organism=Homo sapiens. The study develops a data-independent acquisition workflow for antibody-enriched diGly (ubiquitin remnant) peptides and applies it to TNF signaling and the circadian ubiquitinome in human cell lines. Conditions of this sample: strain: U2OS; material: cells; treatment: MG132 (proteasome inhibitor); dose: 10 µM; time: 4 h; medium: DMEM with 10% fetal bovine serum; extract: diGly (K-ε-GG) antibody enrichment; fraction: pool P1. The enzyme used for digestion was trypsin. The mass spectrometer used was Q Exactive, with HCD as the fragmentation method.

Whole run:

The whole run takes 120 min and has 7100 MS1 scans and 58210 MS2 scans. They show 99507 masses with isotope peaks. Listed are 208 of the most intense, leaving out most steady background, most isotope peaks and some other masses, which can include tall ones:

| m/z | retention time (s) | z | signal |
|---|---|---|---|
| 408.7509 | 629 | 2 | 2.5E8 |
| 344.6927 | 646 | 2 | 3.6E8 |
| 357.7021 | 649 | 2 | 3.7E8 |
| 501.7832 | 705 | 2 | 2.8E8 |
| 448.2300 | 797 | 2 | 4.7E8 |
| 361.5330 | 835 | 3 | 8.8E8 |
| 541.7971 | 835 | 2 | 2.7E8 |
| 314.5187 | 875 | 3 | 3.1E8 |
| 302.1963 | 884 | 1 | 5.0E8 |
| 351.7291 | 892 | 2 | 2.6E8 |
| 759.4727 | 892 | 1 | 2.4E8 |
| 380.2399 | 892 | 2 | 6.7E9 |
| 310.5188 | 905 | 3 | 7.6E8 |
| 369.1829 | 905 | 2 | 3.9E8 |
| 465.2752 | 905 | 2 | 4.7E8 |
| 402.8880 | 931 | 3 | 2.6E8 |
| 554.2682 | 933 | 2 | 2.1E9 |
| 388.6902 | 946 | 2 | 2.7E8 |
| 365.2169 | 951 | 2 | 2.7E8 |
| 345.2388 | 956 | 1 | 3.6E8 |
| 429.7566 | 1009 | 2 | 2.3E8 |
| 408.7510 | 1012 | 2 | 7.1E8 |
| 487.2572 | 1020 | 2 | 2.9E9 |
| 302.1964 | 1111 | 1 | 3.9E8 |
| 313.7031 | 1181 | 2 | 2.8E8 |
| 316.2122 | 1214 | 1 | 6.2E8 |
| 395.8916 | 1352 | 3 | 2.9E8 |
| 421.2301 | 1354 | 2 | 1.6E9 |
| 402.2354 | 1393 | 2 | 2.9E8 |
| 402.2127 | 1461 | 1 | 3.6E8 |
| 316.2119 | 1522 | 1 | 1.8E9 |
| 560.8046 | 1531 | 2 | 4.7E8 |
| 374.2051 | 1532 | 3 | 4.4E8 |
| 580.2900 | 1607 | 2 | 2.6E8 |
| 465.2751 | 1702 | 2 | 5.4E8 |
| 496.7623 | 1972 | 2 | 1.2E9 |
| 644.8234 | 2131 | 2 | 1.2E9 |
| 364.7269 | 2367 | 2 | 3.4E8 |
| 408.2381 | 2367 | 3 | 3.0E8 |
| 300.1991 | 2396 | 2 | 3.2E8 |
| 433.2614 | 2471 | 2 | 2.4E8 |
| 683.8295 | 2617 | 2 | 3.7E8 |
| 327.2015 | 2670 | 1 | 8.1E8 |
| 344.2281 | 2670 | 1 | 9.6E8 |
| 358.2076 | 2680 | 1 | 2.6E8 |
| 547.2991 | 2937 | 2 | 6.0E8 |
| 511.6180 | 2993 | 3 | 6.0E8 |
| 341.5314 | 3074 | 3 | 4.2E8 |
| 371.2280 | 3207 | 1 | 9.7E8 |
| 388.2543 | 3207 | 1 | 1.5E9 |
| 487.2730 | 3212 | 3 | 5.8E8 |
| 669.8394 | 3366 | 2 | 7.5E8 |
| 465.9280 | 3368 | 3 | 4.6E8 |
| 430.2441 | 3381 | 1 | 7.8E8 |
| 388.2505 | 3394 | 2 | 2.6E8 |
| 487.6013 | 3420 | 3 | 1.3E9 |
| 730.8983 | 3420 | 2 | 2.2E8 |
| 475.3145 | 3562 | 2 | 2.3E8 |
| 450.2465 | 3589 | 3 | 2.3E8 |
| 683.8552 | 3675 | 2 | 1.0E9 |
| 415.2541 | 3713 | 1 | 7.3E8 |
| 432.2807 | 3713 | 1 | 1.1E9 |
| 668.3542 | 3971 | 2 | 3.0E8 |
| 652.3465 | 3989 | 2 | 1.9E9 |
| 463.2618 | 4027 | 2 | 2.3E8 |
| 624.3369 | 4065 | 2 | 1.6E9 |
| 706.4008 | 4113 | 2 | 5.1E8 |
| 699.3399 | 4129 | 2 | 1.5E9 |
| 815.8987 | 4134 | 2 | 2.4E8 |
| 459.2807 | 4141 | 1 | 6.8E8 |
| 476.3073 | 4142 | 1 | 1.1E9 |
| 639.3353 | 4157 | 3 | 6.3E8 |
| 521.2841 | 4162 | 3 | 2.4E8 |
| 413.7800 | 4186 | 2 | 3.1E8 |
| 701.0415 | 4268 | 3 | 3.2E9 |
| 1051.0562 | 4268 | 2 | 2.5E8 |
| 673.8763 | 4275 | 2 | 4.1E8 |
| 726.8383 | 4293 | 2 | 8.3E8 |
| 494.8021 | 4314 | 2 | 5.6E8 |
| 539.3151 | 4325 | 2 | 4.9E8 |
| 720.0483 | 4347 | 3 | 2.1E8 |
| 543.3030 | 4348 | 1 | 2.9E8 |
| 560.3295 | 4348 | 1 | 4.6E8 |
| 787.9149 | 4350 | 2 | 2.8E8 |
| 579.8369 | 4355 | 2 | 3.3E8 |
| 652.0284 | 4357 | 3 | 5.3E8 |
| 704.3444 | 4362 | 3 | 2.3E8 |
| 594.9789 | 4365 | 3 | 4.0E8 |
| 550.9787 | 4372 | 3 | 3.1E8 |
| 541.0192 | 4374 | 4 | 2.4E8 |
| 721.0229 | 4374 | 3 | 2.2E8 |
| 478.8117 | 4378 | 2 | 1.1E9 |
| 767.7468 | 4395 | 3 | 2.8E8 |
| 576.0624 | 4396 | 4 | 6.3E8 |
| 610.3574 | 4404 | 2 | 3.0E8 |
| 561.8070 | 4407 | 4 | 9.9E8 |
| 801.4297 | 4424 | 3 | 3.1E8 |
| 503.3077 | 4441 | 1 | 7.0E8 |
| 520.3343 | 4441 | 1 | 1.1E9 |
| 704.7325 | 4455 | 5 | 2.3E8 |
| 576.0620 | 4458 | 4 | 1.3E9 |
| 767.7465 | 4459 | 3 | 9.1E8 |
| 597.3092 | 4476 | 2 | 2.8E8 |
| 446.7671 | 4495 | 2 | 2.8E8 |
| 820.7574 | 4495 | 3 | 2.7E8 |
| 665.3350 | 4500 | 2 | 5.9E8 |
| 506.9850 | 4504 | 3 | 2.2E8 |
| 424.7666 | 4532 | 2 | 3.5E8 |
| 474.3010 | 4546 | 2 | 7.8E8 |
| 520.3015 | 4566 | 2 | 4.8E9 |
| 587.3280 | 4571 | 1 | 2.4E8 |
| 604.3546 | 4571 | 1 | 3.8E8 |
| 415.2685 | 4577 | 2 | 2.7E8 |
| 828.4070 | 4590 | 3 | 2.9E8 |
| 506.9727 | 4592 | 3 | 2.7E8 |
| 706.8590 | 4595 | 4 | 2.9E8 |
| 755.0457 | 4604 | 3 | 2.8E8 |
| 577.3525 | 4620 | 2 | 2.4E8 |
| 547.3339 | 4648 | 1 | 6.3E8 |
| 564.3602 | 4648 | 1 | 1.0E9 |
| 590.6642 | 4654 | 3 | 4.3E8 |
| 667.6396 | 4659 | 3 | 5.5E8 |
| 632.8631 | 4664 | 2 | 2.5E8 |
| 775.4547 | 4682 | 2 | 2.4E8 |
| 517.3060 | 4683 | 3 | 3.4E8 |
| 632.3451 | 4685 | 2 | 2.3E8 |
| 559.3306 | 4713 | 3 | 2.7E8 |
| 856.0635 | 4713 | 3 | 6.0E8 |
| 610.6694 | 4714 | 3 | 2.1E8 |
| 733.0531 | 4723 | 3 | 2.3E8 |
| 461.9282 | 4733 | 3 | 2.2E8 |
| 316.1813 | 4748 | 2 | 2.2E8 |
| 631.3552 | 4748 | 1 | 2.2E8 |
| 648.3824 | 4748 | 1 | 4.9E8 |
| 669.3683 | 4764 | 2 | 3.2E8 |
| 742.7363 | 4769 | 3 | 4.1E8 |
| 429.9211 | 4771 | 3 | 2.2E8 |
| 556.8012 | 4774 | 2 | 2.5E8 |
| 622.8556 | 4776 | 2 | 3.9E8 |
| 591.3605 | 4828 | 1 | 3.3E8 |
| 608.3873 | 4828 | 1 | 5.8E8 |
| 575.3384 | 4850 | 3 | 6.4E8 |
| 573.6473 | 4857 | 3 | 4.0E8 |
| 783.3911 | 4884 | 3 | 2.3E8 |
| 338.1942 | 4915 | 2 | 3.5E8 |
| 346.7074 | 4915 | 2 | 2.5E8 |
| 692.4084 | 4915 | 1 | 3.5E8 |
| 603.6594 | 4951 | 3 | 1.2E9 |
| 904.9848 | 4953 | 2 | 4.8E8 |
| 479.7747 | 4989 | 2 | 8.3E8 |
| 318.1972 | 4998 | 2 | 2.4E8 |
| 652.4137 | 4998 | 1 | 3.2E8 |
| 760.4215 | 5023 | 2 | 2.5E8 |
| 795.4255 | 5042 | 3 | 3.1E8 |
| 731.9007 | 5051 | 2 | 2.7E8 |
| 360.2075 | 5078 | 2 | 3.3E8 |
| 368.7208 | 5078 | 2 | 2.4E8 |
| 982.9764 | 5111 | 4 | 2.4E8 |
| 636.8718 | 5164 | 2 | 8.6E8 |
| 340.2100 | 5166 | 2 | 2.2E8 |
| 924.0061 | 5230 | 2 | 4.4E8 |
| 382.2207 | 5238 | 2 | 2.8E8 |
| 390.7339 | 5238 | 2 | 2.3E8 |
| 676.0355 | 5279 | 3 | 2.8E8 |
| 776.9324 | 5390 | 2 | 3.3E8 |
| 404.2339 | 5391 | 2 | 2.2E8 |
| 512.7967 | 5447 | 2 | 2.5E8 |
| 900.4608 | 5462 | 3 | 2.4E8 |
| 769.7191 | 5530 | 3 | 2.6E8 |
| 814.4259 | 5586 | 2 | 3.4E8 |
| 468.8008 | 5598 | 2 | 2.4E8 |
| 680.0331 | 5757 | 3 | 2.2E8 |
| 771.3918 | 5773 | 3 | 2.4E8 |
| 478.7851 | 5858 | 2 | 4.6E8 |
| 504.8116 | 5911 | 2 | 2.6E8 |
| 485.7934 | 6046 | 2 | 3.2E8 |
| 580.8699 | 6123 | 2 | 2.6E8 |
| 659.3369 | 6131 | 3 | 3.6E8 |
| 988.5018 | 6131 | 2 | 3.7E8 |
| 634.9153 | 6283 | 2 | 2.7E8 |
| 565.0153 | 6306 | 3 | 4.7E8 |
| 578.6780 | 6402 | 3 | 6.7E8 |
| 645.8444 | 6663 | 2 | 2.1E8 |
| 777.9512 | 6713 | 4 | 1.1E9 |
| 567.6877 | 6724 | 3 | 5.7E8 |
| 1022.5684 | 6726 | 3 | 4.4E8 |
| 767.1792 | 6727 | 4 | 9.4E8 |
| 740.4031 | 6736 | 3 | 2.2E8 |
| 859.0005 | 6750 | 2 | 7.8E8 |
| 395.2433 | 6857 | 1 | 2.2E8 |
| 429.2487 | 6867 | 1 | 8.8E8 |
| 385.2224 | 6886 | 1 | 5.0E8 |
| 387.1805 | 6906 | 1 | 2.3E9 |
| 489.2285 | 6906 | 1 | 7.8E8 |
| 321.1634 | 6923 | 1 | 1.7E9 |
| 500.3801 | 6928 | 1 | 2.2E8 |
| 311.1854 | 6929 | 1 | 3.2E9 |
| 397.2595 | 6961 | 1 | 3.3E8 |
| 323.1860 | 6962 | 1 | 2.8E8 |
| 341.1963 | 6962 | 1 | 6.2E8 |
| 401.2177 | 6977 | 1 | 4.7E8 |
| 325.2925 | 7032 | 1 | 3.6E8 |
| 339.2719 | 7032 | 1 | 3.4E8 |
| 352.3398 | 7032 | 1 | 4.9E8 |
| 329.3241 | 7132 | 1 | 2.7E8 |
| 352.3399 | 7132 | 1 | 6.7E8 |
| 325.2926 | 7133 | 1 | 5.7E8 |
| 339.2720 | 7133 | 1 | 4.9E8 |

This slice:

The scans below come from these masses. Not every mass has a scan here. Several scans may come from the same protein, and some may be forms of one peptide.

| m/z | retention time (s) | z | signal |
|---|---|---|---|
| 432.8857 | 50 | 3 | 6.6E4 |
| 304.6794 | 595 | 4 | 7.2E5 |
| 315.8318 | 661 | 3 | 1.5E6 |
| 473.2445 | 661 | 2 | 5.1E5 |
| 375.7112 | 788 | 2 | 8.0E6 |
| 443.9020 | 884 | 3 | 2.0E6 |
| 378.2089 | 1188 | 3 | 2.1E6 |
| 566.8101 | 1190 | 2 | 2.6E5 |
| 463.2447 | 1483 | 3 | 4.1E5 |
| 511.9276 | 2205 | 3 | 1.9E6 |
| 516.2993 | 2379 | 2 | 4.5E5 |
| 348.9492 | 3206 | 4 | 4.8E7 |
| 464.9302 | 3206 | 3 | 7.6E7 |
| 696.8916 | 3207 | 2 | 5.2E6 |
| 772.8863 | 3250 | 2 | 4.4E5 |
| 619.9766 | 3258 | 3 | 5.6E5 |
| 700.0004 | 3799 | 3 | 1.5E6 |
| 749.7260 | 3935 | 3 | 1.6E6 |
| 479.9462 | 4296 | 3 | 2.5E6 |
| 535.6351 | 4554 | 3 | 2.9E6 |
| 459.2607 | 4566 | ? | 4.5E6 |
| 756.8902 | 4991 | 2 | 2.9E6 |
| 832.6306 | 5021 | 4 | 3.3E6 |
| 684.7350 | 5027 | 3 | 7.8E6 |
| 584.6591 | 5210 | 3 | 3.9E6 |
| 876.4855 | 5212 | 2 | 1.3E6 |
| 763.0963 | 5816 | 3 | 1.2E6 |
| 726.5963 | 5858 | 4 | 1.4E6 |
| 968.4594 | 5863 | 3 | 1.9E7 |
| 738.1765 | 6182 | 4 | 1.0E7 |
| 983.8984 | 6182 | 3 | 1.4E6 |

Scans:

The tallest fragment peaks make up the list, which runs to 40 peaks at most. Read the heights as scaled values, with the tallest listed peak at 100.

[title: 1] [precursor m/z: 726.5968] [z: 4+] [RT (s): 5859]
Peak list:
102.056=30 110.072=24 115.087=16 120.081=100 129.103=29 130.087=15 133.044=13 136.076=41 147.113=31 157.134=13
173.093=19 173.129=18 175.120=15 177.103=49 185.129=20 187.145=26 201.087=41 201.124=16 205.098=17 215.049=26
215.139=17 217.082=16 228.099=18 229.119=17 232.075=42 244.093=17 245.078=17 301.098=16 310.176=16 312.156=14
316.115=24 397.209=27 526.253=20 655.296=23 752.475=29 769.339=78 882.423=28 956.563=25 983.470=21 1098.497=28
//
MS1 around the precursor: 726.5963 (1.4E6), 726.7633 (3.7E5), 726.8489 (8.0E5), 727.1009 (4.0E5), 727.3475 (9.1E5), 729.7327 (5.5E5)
Fragment assignments: 102.06 E immonium, 120.08 F immonium, 129.10 y1-H2O, 130.09 y1-NH3, 133.04 C(cam) immonium, 136.08 Y immonium, 147.11 y1, 157.13 internal LA-CO, 173.09 internal TA, 173.13 internal SL-CO, 185.13 internal LA, 187.15 internal TL-CO, 201.09 internal EA, 201.12 internal SL, 215.14 internal TL, 217.08 internal DT, 229.12 internal LD, 232.08 b2, 244.09 internal NE, 245.08 internal DE, 301.10 b3-H2O, 310.18 y2, 316.12 internal DEA, 397.21 y3, 526.25 y4, 655.30 y5, 769.34 y6, 882.42 y7, 983.47 y8, 1098.50 y9
Leading candidate: AC(cam)SLAK(gg)TAFDEAIAELDTLNEESYK (confidence 0.90)
Protein: 14-3-3 protein beta/alpha (YWHAB, P31946)

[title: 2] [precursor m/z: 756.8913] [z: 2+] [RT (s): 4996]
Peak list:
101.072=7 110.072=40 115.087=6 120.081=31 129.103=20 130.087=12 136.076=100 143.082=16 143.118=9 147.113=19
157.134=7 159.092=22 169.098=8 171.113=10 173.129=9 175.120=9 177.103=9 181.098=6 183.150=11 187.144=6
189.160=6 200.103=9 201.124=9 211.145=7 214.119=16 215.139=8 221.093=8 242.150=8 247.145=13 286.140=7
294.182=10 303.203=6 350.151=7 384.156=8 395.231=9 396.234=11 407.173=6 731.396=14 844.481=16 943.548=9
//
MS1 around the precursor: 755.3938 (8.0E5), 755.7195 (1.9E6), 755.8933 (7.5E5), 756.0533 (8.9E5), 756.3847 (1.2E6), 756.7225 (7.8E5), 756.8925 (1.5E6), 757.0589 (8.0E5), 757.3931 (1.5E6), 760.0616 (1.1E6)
Fragment assignments: 129.10 y1-H2O, 130.09 y1-NH3, 136.08 Y immonium, 147.11 y1, 159.09 W immonium, 221.09 b2, 286.14 internal EGV, 303.20 y3, 384.16 b3, 407.17 internal GYW, 731.40 y7, 844.48 y8, 943.55 y9
Leading candidate: YGYWVIGLEEGVK (confidence 0.99)
Protein: Tripartite motif-containing protein 5 (TRIM5, Q9C035)

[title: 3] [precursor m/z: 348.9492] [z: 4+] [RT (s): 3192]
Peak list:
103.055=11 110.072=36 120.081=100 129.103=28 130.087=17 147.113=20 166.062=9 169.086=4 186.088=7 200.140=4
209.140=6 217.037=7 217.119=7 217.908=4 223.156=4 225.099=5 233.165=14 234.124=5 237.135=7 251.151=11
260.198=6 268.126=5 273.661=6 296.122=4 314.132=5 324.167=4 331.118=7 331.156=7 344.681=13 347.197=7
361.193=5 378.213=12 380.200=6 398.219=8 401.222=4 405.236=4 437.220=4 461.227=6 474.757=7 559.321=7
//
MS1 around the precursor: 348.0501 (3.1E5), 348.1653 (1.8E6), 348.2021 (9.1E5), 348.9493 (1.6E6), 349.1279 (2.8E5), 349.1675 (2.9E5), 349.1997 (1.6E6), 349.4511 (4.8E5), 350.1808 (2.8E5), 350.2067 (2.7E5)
Fragment assignments: 110.07 H immonium, 120.08 F immonium, 129.10 y1-H2O, 130.09 y1-NH3, 147.11 y1, 186.09 internal NA, 209.14 internal HV-CO, 223.16 internal IH-CO, 225.10 internal SH, 233.17 a2, 237.14 internal HV, 251.15 internal IH, 260.20 y2, 324.17 internal HVS, 361.19 b6++, 378.21 y10+++, 398.22 b3, 405.24 y7++, 461.23 internal HVSH, 474.76 b8++, 559.32 y5
Leading candidate: FIHVSHLNANIK (confidence 0.99)
Protein: NADH dehydrogenase [ubiquinone] 1 alpha subcomplex subunit 9, mitochondrial (NDUFA9, Q16795)

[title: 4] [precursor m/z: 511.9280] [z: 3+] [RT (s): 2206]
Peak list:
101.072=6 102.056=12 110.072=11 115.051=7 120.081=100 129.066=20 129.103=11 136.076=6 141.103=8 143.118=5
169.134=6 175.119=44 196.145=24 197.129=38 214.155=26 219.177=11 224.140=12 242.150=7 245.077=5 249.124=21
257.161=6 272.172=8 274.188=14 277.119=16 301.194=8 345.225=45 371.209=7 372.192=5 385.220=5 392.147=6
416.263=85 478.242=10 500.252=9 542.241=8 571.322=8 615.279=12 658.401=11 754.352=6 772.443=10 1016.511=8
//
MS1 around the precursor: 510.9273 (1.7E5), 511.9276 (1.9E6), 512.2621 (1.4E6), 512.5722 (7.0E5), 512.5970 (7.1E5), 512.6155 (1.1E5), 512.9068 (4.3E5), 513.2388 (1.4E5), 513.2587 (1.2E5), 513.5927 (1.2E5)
Fragment assignments: 101.07 a1, 102.06 E immonium, 120.08 F immonium, 175.12 y1, 214.16 a2, 224.14 b2-H2O, 242.15 b2, 245.08 internal ED, 249.12 internal FE-CO, 257.16 y2-NH3, 274.19 y2, 277.12 internal FE, 345.23 y3, 371.21 b3-H2O, 372.19 b3-NH3, 385.22 internal K(gg)AA, 392.15 internal FED, 416.26 y4, 500.25 b4-H2O, 615.28 b5-H2O, 658.40 y5, 772.44 y6, 1016.51 y8
Leading candidate: QIFEDENK(gg)AAVR (confidence 0.99)
Protein: Piezo-type mechanosensitive ion channel component 2 (PIEZO2, Q9H5I5)

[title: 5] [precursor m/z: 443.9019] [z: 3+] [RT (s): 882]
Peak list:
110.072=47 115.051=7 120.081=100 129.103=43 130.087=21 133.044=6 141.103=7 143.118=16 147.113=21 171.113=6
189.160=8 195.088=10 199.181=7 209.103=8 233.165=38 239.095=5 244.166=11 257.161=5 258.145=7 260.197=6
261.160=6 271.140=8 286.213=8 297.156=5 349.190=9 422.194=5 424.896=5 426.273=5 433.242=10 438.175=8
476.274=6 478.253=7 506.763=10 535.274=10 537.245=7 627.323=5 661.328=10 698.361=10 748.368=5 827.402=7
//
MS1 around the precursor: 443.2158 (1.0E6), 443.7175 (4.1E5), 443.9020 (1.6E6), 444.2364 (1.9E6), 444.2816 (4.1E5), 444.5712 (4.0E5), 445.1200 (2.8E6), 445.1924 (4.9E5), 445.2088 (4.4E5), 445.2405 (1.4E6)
Fragment assignments: 110.07 H immonium, 120.08 F immonium, 129.10 y1-H2O, 130.09 y1-NH3, 147.11 y1, 195.09 internal GH, 233.17 a2, 257.16 y2-H2O, 258.15 y2-NH3, 261.16 b2, 433.24 y4, 535.27 y9++, 627.32 y6, 698.36 y7, 827.40 y8
Leading candidate: FLK(gg)EAGHGTQK (confidence 0.99)
Protein: Plasma membrane calcium-transporting ATPase 1 (ATP2B1, P20020)

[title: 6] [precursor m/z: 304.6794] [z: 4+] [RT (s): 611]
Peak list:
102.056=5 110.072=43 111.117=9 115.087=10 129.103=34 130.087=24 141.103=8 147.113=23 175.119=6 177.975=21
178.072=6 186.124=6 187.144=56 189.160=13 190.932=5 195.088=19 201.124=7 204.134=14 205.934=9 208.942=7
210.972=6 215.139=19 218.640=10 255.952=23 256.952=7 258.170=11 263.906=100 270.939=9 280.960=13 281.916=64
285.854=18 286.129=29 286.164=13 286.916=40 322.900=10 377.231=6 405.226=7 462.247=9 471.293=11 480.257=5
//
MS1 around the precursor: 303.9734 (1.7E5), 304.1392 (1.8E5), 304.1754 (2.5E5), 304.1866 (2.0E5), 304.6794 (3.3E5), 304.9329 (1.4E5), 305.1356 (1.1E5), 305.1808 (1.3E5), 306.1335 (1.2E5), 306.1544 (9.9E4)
Fragment assignments: none made
Leading candidate: no peptide assigned

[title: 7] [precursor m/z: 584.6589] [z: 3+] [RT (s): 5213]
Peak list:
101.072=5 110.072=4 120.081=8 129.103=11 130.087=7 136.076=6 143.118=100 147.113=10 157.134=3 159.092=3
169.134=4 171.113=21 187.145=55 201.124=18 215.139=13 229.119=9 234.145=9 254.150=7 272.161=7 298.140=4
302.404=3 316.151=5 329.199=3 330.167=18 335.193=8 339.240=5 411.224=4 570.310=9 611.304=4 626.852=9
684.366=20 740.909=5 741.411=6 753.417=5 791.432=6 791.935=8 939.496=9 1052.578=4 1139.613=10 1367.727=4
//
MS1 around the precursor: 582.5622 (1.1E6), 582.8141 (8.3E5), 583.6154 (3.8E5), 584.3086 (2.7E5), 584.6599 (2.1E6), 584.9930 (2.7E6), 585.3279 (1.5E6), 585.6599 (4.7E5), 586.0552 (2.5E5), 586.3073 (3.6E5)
Fragment assignments: 120.08 F immonium, 129.10 y1-H2O, 130.09 y1-NH3, 143.12 a2, 147.11 y1, 159.09 W immonium, 171.11 b2, 187.15 internal IT-CO, 201.12 internal IS, 215.14 internal IT, 229.12 internal ID, 254.15 b3-H2O, 272.16 b3, 298.14 internal DIS-H2O, 316.15 internal DIS, 330.17 internal TID, 570.31 y9++, 626.85 y10++, 684.37 y11++, 740.91 y12++, 741.41 y12++ iso1, 753.42 y6, 791.43 y13++, 791.94 y13++ iso1, 939.50 y7, 1052.58 y8, 1139.61 y9, 1367.73 y11
Leading candidate: GITIDISLWKFETTK (confidence 0.99)
Protein: Elongation factor 1-alpha 2 (EEF1A2, Q05639)

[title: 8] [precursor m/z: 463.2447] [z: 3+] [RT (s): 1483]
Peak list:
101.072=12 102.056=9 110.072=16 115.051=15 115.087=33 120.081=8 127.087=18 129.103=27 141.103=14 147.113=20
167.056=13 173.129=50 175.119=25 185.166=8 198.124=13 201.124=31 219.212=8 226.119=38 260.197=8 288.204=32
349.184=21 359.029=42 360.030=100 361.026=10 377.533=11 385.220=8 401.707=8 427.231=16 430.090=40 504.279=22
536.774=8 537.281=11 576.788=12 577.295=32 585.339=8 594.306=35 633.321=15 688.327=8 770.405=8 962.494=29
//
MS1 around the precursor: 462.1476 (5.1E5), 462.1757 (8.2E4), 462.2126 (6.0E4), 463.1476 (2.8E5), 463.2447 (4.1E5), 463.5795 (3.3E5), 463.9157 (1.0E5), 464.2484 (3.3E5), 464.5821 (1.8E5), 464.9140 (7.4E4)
Fragment assignments: 101.07 Q immonium, 102.06 E immonium, 173.13 a2, 175.12 y1, 201.12 b2, 288.20 y2, 504.28 y4, 536.77 y8-H2O++, 537.28 y8-H2O++ iso1, 594.31 y9++, 633.32 y5, 962.49 y7
Leading candidate: ISPQSK(gg)ESELR (confidence 0.99)
Protein: Tudor domain-containing protein 5 (TDRD5, Q8NAT2)

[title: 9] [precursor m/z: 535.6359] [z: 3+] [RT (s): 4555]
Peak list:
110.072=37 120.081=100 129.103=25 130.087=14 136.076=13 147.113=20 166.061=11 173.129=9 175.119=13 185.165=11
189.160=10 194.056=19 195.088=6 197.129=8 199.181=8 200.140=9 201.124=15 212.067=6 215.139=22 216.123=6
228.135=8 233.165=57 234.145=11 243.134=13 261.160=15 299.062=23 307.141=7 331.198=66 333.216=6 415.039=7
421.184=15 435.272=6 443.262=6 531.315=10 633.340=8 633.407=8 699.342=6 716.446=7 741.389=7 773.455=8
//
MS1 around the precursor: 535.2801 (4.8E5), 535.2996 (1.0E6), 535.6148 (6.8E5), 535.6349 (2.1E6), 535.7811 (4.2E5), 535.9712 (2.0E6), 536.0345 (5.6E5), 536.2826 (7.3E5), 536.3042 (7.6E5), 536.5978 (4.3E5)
Fragment assignments: 120.08 F immonium, 129.10 y1-H2O, 130.09 y1-NH3, 147.11 y1, 173.13 internal SI-CO, 197.13 internal LT-H2O, 201.12 internal SI, 215.14 internal LT, 233.17 a2, 234.15 y2, 243.13 internal LE, 261.16 b2, 331.20 y3, 443.26 internal LK(gg)S, 531.32 y5, 773.46 y6
Leading candidate: FLELTDLK(gg)SIPSK (confidence 0.99)
Protein: Piezo-type mechanosensitive ion channel component 2 (PIEZO2, Q9H5I5)

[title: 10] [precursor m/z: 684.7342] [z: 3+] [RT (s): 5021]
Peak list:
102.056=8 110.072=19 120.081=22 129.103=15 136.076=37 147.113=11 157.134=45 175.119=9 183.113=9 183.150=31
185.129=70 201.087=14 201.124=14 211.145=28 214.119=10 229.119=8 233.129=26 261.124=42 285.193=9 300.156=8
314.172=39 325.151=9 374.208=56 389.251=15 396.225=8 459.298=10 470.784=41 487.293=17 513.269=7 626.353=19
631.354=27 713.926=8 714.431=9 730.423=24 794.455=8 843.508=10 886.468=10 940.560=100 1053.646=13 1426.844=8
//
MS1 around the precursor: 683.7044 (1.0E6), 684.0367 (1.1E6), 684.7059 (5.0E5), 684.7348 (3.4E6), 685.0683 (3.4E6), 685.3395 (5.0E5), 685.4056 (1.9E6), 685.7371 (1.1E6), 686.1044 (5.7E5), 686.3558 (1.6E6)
Fragment assignments: 102.06 E immonium, 129.10 y1-H2O, 136.08 Y immonium, 147.11 y1, 157.13 a2, 183.15 internal LP-CO, 185.13 b2, 201.09 internal AE, 201.12 internal EV-CO, 211.15 internal LP, 214.12 internal VN, 229.12 internal EV, 233.13 internal PY-CO, 261.12 internal PY, 300.16 internal AEV, 314.17 b3, 374.21 internal PYL, 389.25 y2, 470.78 y7++, 487.29 internal PYLL, 626.35 b7, 631.35 y4, 713.93 y11++, 714.43 y11++ iso1, 730.42 y5, 794.46 internal PLVNQK(gg), 843.51 y6, 886.47 b9, 940.56 y7, 1053.65 y8, 1426.84 y11
Leading candidate: IAEVGGVPYLLPLVNQK(gg)K (confidence 0.99)
Protein: Ester hydrolase C11orf54 (C11orf54, Q9H0W9)

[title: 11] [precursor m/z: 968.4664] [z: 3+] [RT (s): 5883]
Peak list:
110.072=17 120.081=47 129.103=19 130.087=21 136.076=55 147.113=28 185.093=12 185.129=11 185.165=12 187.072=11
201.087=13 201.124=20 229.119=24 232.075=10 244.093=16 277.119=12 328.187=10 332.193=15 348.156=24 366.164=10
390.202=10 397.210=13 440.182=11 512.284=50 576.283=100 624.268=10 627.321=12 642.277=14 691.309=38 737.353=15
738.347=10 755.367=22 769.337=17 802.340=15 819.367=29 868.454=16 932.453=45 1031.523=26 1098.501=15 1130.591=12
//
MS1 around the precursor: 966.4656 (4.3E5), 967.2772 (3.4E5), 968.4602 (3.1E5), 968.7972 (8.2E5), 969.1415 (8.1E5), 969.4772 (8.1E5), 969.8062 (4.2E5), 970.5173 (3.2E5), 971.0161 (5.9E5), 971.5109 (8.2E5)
Same neutral mass as scan 1, in a different charge state and at about the same time. Recurring here: scan 1's b2, y1, y3, y6 and y9.
Fragment assignments: 120.08 F immonium, 129.10 y1-H2O, 130.09 y1-NH3, 136.08 Y immonium, 147.11 y1, 232.08 b2, 397.21 y3, 738.35 b13-NH3++, 769.34 y6, 1098.50 y9
Leading candidate: AC(cam)SLAK(gg)TAFDEAIAELDTLNEESYK (confidence 0.60)
Protein: 14-3-3 protein beta/alpha (YWHAB, P31946), if the peptide is right

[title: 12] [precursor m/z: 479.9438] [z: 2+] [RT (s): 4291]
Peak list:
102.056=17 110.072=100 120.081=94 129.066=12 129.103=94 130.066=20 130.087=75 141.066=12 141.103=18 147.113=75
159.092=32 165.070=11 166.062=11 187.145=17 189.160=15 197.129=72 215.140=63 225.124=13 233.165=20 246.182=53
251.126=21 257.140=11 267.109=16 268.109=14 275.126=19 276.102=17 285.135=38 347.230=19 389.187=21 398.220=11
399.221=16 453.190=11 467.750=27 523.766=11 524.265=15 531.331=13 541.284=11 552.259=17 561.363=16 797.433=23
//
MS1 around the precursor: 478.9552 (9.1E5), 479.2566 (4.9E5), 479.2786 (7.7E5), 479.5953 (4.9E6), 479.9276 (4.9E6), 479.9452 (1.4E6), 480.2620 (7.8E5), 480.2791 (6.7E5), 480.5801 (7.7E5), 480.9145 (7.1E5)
Fragment assignments: none made
Leading candidate: none found

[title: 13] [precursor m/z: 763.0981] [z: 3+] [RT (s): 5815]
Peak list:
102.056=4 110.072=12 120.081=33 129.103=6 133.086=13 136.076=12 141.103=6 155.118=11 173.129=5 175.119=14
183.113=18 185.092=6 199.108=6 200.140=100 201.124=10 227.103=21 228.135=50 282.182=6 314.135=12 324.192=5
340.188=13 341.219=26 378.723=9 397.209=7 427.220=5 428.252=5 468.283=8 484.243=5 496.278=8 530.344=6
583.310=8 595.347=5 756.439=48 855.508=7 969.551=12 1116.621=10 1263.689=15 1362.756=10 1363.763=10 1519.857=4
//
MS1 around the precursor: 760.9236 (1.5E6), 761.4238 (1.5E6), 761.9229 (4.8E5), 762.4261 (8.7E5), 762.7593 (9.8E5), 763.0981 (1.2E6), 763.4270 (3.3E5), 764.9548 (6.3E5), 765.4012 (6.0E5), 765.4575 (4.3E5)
Fragment assignments: 102.06 E immonium, 120.08 F immonium, 173.13 internal IS-CO, 175.12 y1, 183.11 internal IS-H2O, 185.09 internal SP, 199.11 internal PE-CO, 200.14 a2, 201.12 internal IS, 227.10 internal PE, 228.14 b2, 314.14 internal SPE, 324.19 b3-NH3, 340.19 internal PEL, 341.22 b3, 378.72 y5++, 397.21 internal PELG, 427.22 internal ISPE, 428.25 b4, 496.28 internal PELGV, 530.34 y3, 595.35 internal PELGVV, 756.44 y5, 855.51 y6, 969.55 y7, 1116.62 y8, 1263.69 y9, 1362.76 y10, 1363.76 y10 iso1
Leading candidate: NLISPELGVVFFNVPEK(gg)LR via the M+2 peak (confidence 0.99)
Protein: Microtubule-associated protein 1A (MAP1A, P78559)

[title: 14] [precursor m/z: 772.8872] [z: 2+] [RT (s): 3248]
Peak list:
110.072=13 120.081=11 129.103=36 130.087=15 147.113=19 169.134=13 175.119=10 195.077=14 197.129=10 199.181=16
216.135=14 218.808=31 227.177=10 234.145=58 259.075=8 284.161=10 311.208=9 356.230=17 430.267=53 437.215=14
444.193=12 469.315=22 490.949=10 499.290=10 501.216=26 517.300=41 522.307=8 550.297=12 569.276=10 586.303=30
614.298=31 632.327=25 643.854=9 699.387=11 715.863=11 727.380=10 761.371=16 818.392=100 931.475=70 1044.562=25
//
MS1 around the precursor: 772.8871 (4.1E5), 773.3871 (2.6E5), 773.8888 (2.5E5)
Fragment assignments: 129.10 y1-H2O, 130.09 y1-NH3, 147.11 y1, 169.13 internal PV-CO, 195.08 b2-CH4SO, 197.13 internal PV, 199.18 internal LL-CO, 216.14 y2-H2O, 227.18 internal LL, 234.15 y2, 259.08 b2, 284.16 internal SPV, 356.23 internal K(gg)L, 430.27 y4, 437.22 b3-CH4SO, 469.32 internal K(gg)LL, 499.29 y5-H2O, 501.22 b3, 517.30 y5, 550.30 b4-CH4SO, 586.30 a4, 614.30 b4, 632.33 y6, 643.85 y11++, 699.39 a5, 727.38 b5, 761.37 y7, 818.39 y8, 931.48 y9, 1044.56 y10
Leading candidate: (pyro)-QM(ox)K(gg)LLGEDSPVSK (confidence 0.99)
Protein: Aminopeptidase RNPEPL1 (RNPEPL1, Q9HAU8)

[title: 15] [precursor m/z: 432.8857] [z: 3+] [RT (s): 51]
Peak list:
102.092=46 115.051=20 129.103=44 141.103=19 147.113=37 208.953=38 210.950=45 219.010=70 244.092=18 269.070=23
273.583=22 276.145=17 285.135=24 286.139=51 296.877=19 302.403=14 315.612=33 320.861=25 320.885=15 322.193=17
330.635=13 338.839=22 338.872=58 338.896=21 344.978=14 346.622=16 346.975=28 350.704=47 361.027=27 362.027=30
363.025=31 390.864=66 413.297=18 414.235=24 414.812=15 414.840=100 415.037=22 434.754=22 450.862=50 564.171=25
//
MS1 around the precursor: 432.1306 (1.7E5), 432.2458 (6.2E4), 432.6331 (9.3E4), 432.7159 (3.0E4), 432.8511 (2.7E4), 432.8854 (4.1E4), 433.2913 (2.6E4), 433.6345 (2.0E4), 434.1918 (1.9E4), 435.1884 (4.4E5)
Fragment assignments: none made
Leading candidate: no reliable match

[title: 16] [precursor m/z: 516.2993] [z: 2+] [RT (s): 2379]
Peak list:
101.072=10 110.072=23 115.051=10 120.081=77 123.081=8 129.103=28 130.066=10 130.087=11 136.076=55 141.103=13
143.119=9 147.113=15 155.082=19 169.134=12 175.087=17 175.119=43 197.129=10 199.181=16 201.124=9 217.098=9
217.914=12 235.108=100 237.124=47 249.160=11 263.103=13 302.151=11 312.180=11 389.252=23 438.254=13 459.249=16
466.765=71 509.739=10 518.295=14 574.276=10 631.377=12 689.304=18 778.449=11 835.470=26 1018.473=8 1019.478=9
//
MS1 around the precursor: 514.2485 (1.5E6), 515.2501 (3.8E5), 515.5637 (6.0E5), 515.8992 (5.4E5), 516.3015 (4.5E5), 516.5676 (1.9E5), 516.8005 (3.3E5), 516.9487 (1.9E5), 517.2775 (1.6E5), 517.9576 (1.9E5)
Fragment assignments: 120.08 F immonium, 129.10 y1-H2O, 130.09 y1-NH3, 147.11 y1, 169.13 a2, 197.13 b2, 302.15 internal PGF, 389.25 y2, 466.77 y7++, 518.30 y3, 631.38 y4, 778.45 y5, 835.47 y6
Leading candidate: VPGFLEK(gg)K (confidence 0.99)
Protein: Piezo-type mechanosensitive ion channel component 2 (PIEZO2, Q9H5I5)

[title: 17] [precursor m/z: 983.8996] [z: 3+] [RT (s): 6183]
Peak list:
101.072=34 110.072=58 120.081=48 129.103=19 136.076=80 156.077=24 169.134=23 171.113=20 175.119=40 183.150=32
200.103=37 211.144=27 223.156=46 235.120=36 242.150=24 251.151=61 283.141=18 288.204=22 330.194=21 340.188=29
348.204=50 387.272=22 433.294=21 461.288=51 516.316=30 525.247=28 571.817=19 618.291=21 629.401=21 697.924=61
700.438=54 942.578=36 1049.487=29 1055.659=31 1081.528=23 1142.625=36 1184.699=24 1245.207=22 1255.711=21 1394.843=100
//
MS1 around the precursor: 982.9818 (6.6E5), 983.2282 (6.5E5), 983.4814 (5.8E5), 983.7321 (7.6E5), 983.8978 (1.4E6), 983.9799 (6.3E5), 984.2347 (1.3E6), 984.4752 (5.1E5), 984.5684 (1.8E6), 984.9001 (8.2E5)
Fragment assignments: 101.07 Q immonium, 110.07 H immonium, 171.11 internal GL, 175.12 y1, 183.15 a2, 200.10 internal QA, 211.14 b2, 223.16 internal HL-CO, 235.12 internal PH, 242.15 internal IQ, 251.15 internal HL, 288.20 y2, 330.19 b3-H2O, 340.19 internal PLE, 348.20 b3, 387.27 y3, 433.29 a4, 461.29 b4, 516.32 y4, 571.82 b11++, 629.40 y5, 697.92 y11++, 700.44 y6, 942.58 y7, 1055.66 y8, 1142.63 b11, 1184.70 y9, 1245.21 y22++, 1255.71 b12, 1394.84 y11
Leading candidate: LPHLPGLEDLGIQATPLELK(gg)AIEVLR (confidence 0.99)
Protein: NADH dehydrogenase [ubiquinone] 1 alpha subcomplex subunit 9, mitochondrial (NDUFA9, Q16795)

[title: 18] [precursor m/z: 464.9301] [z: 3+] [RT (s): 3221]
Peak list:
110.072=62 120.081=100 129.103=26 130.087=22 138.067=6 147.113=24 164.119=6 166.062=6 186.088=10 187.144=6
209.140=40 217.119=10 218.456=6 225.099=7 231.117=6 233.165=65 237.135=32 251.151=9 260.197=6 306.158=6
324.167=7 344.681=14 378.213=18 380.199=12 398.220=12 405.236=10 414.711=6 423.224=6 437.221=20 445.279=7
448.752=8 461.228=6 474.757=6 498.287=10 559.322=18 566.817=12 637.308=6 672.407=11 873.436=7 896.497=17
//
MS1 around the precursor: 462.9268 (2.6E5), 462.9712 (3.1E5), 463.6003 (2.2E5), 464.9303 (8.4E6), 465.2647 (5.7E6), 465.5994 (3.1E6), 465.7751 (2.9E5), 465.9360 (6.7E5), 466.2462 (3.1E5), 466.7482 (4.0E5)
The same neutral mass as scan 3, in a different charge state and at about the same time. Shared peaks include scan 3's b3, b8++, y1, y2, y5, y7++ and y10+++.
Fragment assignments: 110.07 H immonium, 120.08 F immonium, 129.10 y1-H2O, 130.09 y1-NH3, 147.11 y1, 186.09 internal NA, 209.14 internal HV-CO, 225.10 internal SH, 233.17 a2, 237.14 internal HV, 251.15 internal IH, 260.20 y2, 306.16 internal HVS-H2O, 324.17 internal HVS, 378.21 y10+++, 398.22 b3, 405.24 y7++, 445.28 y4, 448.75 y8++, 461.23 internal HVSH, 474.76 b8++, 498.29 y9++, 559.32 y5, 566.82 y10++, 672.41 y6, 896.50 y8
Leading candidate: FIHVSHLNANIK (confidence 0.99)
Protein: NADH dehydrogenase [ubiquinone] 1 alpha subcomplex subunit 9, mitochondrial (NDUFA9, Q16795)

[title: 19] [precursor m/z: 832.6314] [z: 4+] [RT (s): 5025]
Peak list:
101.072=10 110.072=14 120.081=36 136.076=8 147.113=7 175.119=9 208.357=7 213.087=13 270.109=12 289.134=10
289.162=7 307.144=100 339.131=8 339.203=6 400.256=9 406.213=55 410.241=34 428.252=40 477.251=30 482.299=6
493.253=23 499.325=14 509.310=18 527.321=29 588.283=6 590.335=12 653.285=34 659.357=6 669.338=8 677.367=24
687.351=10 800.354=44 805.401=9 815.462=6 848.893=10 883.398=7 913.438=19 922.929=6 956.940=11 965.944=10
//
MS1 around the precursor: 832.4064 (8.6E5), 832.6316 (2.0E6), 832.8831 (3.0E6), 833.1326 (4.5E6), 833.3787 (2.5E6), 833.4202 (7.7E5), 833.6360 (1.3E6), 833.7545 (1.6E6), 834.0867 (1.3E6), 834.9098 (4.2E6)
Fragment assignments: 101.07 Q immonium, 110.07 H immonium, 120.08 F immonium, 136.08 Y immonium, 175.12 y1, 270.11 internal PDG, 289.16 y2, 493.25 y4, 653.29 y5, 800.35 y6, 848.89 b15++, 913.44 y7, 956.94 b17-H2O++, 965.94 b17++
Leading candidate: AYNHLDELTAAHSLC(cam)FSPDGSQLFC(cam)GFNR (confidence 0.90)
Protein: Telomerase Cajal body protein 1 (WRAP53, Q9BUR4)

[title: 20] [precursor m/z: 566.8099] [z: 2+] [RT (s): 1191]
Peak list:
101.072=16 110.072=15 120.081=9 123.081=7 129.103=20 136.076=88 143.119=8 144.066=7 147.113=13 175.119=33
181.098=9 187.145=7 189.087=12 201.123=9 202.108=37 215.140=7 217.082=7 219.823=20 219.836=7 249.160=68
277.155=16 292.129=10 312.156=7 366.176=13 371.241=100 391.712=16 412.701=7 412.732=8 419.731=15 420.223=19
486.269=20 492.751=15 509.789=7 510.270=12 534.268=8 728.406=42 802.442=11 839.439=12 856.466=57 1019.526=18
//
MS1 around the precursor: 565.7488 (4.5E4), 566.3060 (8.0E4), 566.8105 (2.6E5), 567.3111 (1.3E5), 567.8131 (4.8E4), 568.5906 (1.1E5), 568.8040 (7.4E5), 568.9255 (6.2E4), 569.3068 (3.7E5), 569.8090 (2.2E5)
Fragment assignments: 101.07 Q immonium, 136.08 Y immonium, 175.12 y1, 249.16 a2, 277.16 b2, 292.13 internal YQ, 312.16 internal DPV, 371.24 y3, 419.73 y6-H2O++, 420.22 y6-NH3++, 486.27 y4, 510.27 y7++, 534.27 internal YQK(gg), 728.41 y5, 839.44 y6-NH3, 856.47 y6, 1019.53 y7
Leading candidate: IYQK(gg)DPVR (confidence 0.99)
Protein: Selenocysteine insertion sequence-binding protein 2-like (SECISBP2L, Q93073)

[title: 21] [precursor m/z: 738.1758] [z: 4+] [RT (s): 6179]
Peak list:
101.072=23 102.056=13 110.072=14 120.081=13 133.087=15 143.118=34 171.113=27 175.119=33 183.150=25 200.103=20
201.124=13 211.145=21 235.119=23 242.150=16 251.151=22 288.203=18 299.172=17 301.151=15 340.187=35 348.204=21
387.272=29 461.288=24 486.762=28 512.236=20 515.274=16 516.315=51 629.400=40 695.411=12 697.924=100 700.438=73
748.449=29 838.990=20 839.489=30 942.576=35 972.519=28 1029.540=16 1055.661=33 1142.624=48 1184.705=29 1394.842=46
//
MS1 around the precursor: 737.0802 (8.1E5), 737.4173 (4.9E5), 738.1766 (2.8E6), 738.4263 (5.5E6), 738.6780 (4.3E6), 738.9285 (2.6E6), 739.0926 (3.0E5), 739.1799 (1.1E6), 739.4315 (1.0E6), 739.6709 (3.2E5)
Same neutral mass as scan 17, in a different charge state and at about the same time. The peaks in common include scan 17's y4, y5, y6, y7, y8, y9, y11 and y11++.
Fragment assignments: 101.07 Q immonium, 102.06 E immonium, 110.07 H immonium, 143.12 internal GL-CO, 171.11 internal GL, 175.12 y1, 183.15 a2, 200.10 internal QA, 211.15 b2, 235.12 internal PH, 242.15 internal IQ, 251.15 internal HL, 288.20 y2, 299.17 internal GIQ, 301.15 internal QAT, 340.19 internal PLE, 348.20 b3, 387.27 y3, 461.29 b4, 486.76 b9++, 512.24 internal PGLED, 516.32 y4, 629.40 y5, 695.41 internal PLELK(gg), 697.92 y11++, 700.44 y6, 748.45 y12++, 838.99 y14-H2O++, 839.49 y14-H2O++ iso1, 942.58 y7, 972.52 b9, 1055.66 y8, 1142.62 b11, 1184.71 y9, 1394.84 y11
Leading candidate: LPHLPGLEDLGIQATPLELK(gg)AIEVLR (confidence 0.98)
Protein: NADH dehydrogenase [ubiquinone] 1 alpha subcomplex subunit 9, mitochondrial (NDUFA9, Q16795)

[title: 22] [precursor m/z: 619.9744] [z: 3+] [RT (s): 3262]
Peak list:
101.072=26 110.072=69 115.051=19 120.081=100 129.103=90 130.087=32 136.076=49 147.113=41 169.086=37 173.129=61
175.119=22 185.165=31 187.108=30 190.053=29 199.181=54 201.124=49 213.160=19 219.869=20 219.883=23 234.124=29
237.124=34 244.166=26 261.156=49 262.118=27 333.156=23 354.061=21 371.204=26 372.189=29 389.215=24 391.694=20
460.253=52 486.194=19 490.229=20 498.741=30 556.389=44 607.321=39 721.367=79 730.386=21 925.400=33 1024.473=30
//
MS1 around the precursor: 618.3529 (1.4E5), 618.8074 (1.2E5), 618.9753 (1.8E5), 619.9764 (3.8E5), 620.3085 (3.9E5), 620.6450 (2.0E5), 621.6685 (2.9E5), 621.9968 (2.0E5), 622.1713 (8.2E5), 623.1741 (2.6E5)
Fragment assignments: 101.07 Q immonium, 110.07 H immonium, 120.08 F immonium, 129.10 y1-H2O, 130.09 y1-NH3, 147.11 y1, 261.16 y2, 333.16 internal NFA, 371.20 y3-H2O, 372.19 y3-NH3, 389.22 y3, 460.25 y4, 607.32 y5, 721.37 y6, 925.40 b7, 1024.47 b8
Leading candidate: DDTHK(gg)VDVINFAQNK (confidence 0.99)
Protein: Protein transport protein Sec16A (SEC16A, O15027)

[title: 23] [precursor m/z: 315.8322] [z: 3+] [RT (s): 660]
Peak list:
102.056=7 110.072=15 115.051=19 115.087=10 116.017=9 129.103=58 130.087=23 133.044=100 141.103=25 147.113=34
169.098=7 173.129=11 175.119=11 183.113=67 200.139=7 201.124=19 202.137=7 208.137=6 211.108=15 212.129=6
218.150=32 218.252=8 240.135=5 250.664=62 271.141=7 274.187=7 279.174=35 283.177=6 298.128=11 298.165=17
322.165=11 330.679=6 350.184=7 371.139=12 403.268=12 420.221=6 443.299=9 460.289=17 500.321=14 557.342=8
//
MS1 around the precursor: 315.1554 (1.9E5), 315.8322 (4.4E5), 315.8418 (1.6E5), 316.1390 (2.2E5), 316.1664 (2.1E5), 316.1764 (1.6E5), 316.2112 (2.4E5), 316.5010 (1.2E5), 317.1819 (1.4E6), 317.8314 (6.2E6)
Fragment assignments: 102.06 a1, 129.10 y1-H2O, 130.09 y1-NH3, 133.04 C(cam) immonium, 147.11 y1, 200.14 y2-H2O, 201.12 a2, 211.11 b2-H2O, 218.15 y2, 279.17 y4++, 371.14 b3-H2O, 460.29 y3, 557.34 y4
Leading candidate: EVC(cam)PK(gg)AK (confidence 0.90)
Protein: THAP domain-containing protein 5 (THAP5, Q7Z6K1)

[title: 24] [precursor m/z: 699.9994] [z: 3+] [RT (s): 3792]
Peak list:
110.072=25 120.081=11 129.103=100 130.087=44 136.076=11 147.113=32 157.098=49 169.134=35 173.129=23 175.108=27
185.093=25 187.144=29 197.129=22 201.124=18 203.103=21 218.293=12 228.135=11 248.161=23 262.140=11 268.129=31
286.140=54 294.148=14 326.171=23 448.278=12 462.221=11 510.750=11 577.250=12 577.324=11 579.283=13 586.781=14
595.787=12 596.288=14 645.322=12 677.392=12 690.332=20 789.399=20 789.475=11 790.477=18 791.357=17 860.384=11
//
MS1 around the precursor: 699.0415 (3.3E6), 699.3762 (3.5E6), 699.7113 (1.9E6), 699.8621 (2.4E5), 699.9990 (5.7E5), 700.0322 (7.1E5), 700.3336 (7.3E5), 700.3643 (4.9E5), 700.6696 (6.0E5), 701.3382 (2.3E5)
Fragment assignments: none made
Leading candidate: unassigned

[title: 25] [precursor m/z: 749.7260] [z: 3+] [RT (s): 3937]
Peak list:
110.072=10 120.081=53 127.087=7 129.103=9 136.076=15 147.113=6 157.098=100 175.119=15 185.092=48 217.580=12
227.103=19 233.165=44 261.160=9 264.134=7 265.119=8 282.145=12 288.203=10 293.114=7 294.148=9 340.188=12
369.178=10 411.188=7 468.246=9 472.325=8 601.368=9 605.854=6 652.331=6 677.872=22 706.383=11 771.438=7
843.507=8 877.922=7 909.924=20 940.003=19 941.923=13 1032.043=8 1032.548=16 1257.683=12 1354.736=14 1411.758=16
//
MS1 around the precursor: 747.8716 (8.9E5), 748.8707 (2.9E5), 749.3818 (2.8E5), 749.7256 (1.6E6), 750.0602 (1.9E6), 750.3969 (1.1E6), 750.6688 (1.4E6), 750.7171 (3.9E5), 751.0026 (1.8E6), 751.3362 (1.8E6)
Fragment assignments: 157.10 a2, 175.12 y1, 185.09 b2, 227.10 internal PE, 264.13 b3-H2O, 282.15 b3, 288.20 y2, 340.19 internal PEL, 369.18 b4, 411.19 internal PSPE, 468.25 internal PELQ, 472.33 y4, 601.37 y5, 652.33 internal PSPELQ, 677.87 y11++, 706.38 y12++, 843.51 y6, 940.00 y16++, 1032.04 y18++, 1032.55 y18++ iso1, 1257.68 y10, 1354.74 y11, 1411.76 y12
Leading candidate: SPPSPELQGPPSTEK(gg)EAILR (confidence 0.99)
Protein: Bcl-2-like protein 12 (BCL2L12, Q9HB09)

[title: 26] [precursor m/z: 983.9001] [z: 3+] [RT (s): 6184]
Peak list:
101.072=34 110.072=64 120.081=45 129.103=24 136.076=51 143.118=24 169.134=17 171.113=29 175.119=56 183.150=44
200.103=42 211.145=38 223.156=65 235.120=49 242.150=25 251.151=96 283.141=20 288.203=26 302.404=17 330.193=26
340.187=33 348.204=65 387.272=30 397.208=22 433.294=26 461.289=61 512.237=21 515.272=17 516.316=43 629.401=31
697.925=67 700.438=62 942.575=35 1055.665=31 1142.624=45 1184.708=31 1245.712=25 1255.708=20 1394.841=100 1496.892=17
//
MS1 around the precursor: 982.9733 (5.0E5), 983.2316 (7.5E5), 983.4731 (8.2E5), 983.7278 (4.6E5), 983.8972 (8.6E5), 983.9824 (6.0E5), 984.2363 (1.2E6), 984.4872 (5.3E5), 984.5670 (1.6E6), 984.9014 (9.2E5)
The same precursor as scan 17 and at about the same time. Shared peaks include scan 17's y4, y5, y6, y7, y8, y9, y11 and y11++.
Fragment assignments: 101.07 Q immonium, 110.07 H immonium, 143.12 internal GL-CO, 171.11 internal GL, 175.12 y1, 183.15 a2, 200.10 internal QA, 211.15 b2, 223.16 internal HL-CO, 235.12 internal PH, 242.15 internal IQ, 251.15 internal HL, 288.20 y2, 330.19 b3-H2O, 340.19 internal PLE, 348.20 b3, 387.27 y3, 397.21 internal PGLE, 433.29 a4, 461.29 b4, 512.24 internal PGLED, 516.32 y4, 629.40 y5, 697.93 y11++, 700.44 y6, 942.58 y7, 1055.67 y8, 1142.62 b11, 1184.71 y9, 1255.71 b12, 1394.84 y11
Leading candidate: LPHLPGLEDLGIQATPLELK(gg)AIEVLR (confidence 0.99)
Protein: NADH dehydrogenase [ubiquinone] 1 alpha subcomplex subunit 9, mitochondrial (NDUFA9, Q16795)

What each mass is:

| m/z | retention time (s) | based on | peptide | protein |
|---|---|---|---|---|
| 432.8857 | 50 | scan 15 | unlabelled | - |
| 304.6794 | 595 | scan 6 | unlabelled | - |
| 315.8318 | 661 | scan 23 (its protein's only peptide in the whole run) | EVC(cam)PK(gg)AK | THAP5 (rests on one peptide) |
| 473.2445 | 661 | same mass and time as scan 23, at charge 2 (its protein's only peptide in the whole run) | EVC(cam)PK(gg)AK | THAP5 (rests on one peptide) |
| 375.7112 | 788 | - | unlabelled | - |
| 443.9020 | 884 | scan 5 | FLK(gg)EAGHGTQK | ATP2B1 |
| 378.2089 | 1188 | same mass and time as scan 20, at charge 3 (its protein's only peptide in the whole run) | IYQK(gg)DPVR | SECISBP2L (rests on one peptide) |
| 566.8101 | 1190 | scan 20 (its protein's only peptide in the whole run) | IYQK(gg)DPVR | SECISBP2L (rests on one peptide) |
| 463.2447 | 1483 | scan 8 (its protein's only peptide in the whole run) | ISPQSK(gg)ESELR | TDRD5 (rests on one peptide) |
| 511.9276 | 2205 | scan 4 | QIFEDENK(gg)AAVR | PIEZO2 |
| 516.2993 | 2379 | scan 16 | VPGFLEK(gg)K | PIEZO2 |
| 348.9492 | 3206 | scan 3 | FIHVSHLNANIK | NDUFA9 |
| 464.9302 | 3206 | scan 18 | FIHVSHLNANIK | NDUFA9 |
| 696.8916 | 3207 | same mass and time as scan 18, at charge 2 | FIHVSHLNANIK | NDUFA9 |
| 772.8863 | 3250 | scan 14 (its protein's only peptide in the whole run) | (pyro)-QM(ox)K(gg)LLGEDSPVSK | RNPEPL1 (rests on one peptide) |
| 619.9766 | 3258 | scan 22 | DDTHK(gg)VDVINFAQNK | SEC16A |
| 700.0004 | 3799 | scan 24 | unlabelled | - |
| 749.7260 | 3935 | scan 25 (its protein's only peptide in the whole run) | SPPSPELQGPPSTEK(gg)EAILR | BCL2L12 (rests on one peptide) |
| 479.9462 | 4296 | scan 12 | unlabelled | - |
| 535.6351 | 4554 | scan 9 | FLELTDLK(gg)SIPSK | PIEZO2 |
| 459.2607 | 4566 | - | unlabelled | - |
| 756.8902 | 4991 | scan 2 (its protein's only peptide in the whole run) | YGYWVIGLEEGVK | TRIM5 (rests on one peptide) |
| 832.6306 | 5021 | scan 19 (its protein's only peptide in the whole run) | AYNHLDELTAAHSLC(cam)FSPDGSQLFC(cam)GFNR | WRAP53 (rests on one peptide) |
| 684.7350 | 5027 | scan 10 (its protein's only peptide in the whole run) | IAEVGGVPYLLPLVNQK(gg)K | C11orf54 (rests on one peptide) |
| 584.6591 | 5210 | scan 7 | GITIDISLWKFETTK | EEF1A2 |
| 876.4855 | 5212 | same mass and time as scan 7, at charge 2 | GITIDISLWKFETTK | EEF1A2 |
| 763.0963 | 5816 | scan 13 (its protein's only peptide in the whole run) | NLISPELGVVFFNVPEK(gg)LR via the M+2 peak | MAP1A (rests on one peptide) |
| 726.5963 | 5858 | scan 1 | AC(cam)SLAK(gg)TAFDEAIAELDTLNEESYK | YWHAB |
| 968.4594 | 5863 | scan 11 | AC(cam)SLAK(gg)TAFDEAIAELDTLNEESYK (uncertain) | YWHAB, if the peptide is right |
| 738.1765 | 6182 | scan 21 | LPHLPGLEDLGIQATPLELK(gg)AIEVLR | NDUFA9 |
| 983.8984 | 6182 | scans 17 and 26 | LPHLPGLEDLGIQATPLELK(gg)AIEVLR | NDUFA9 |

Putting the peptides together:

- Scans 3, 17, 18, 21 and 26: 2 peptides of NADH dehydrogenase [ubiquinone] 1 alpha subcomplex subunit 9, mitochondrial (NDUFA9, Q16795). These scans cover residues 164-175 and 329-354 of its 377 residues.
- Scans 4, 9 and 16: 3 peptides of Piezo-type mechanosensitive ion channel component 2 (PIEZO2, Q9H5I5). These scans cover residues 571-578, 812-824 and 1241-1252 of its 2752 residues.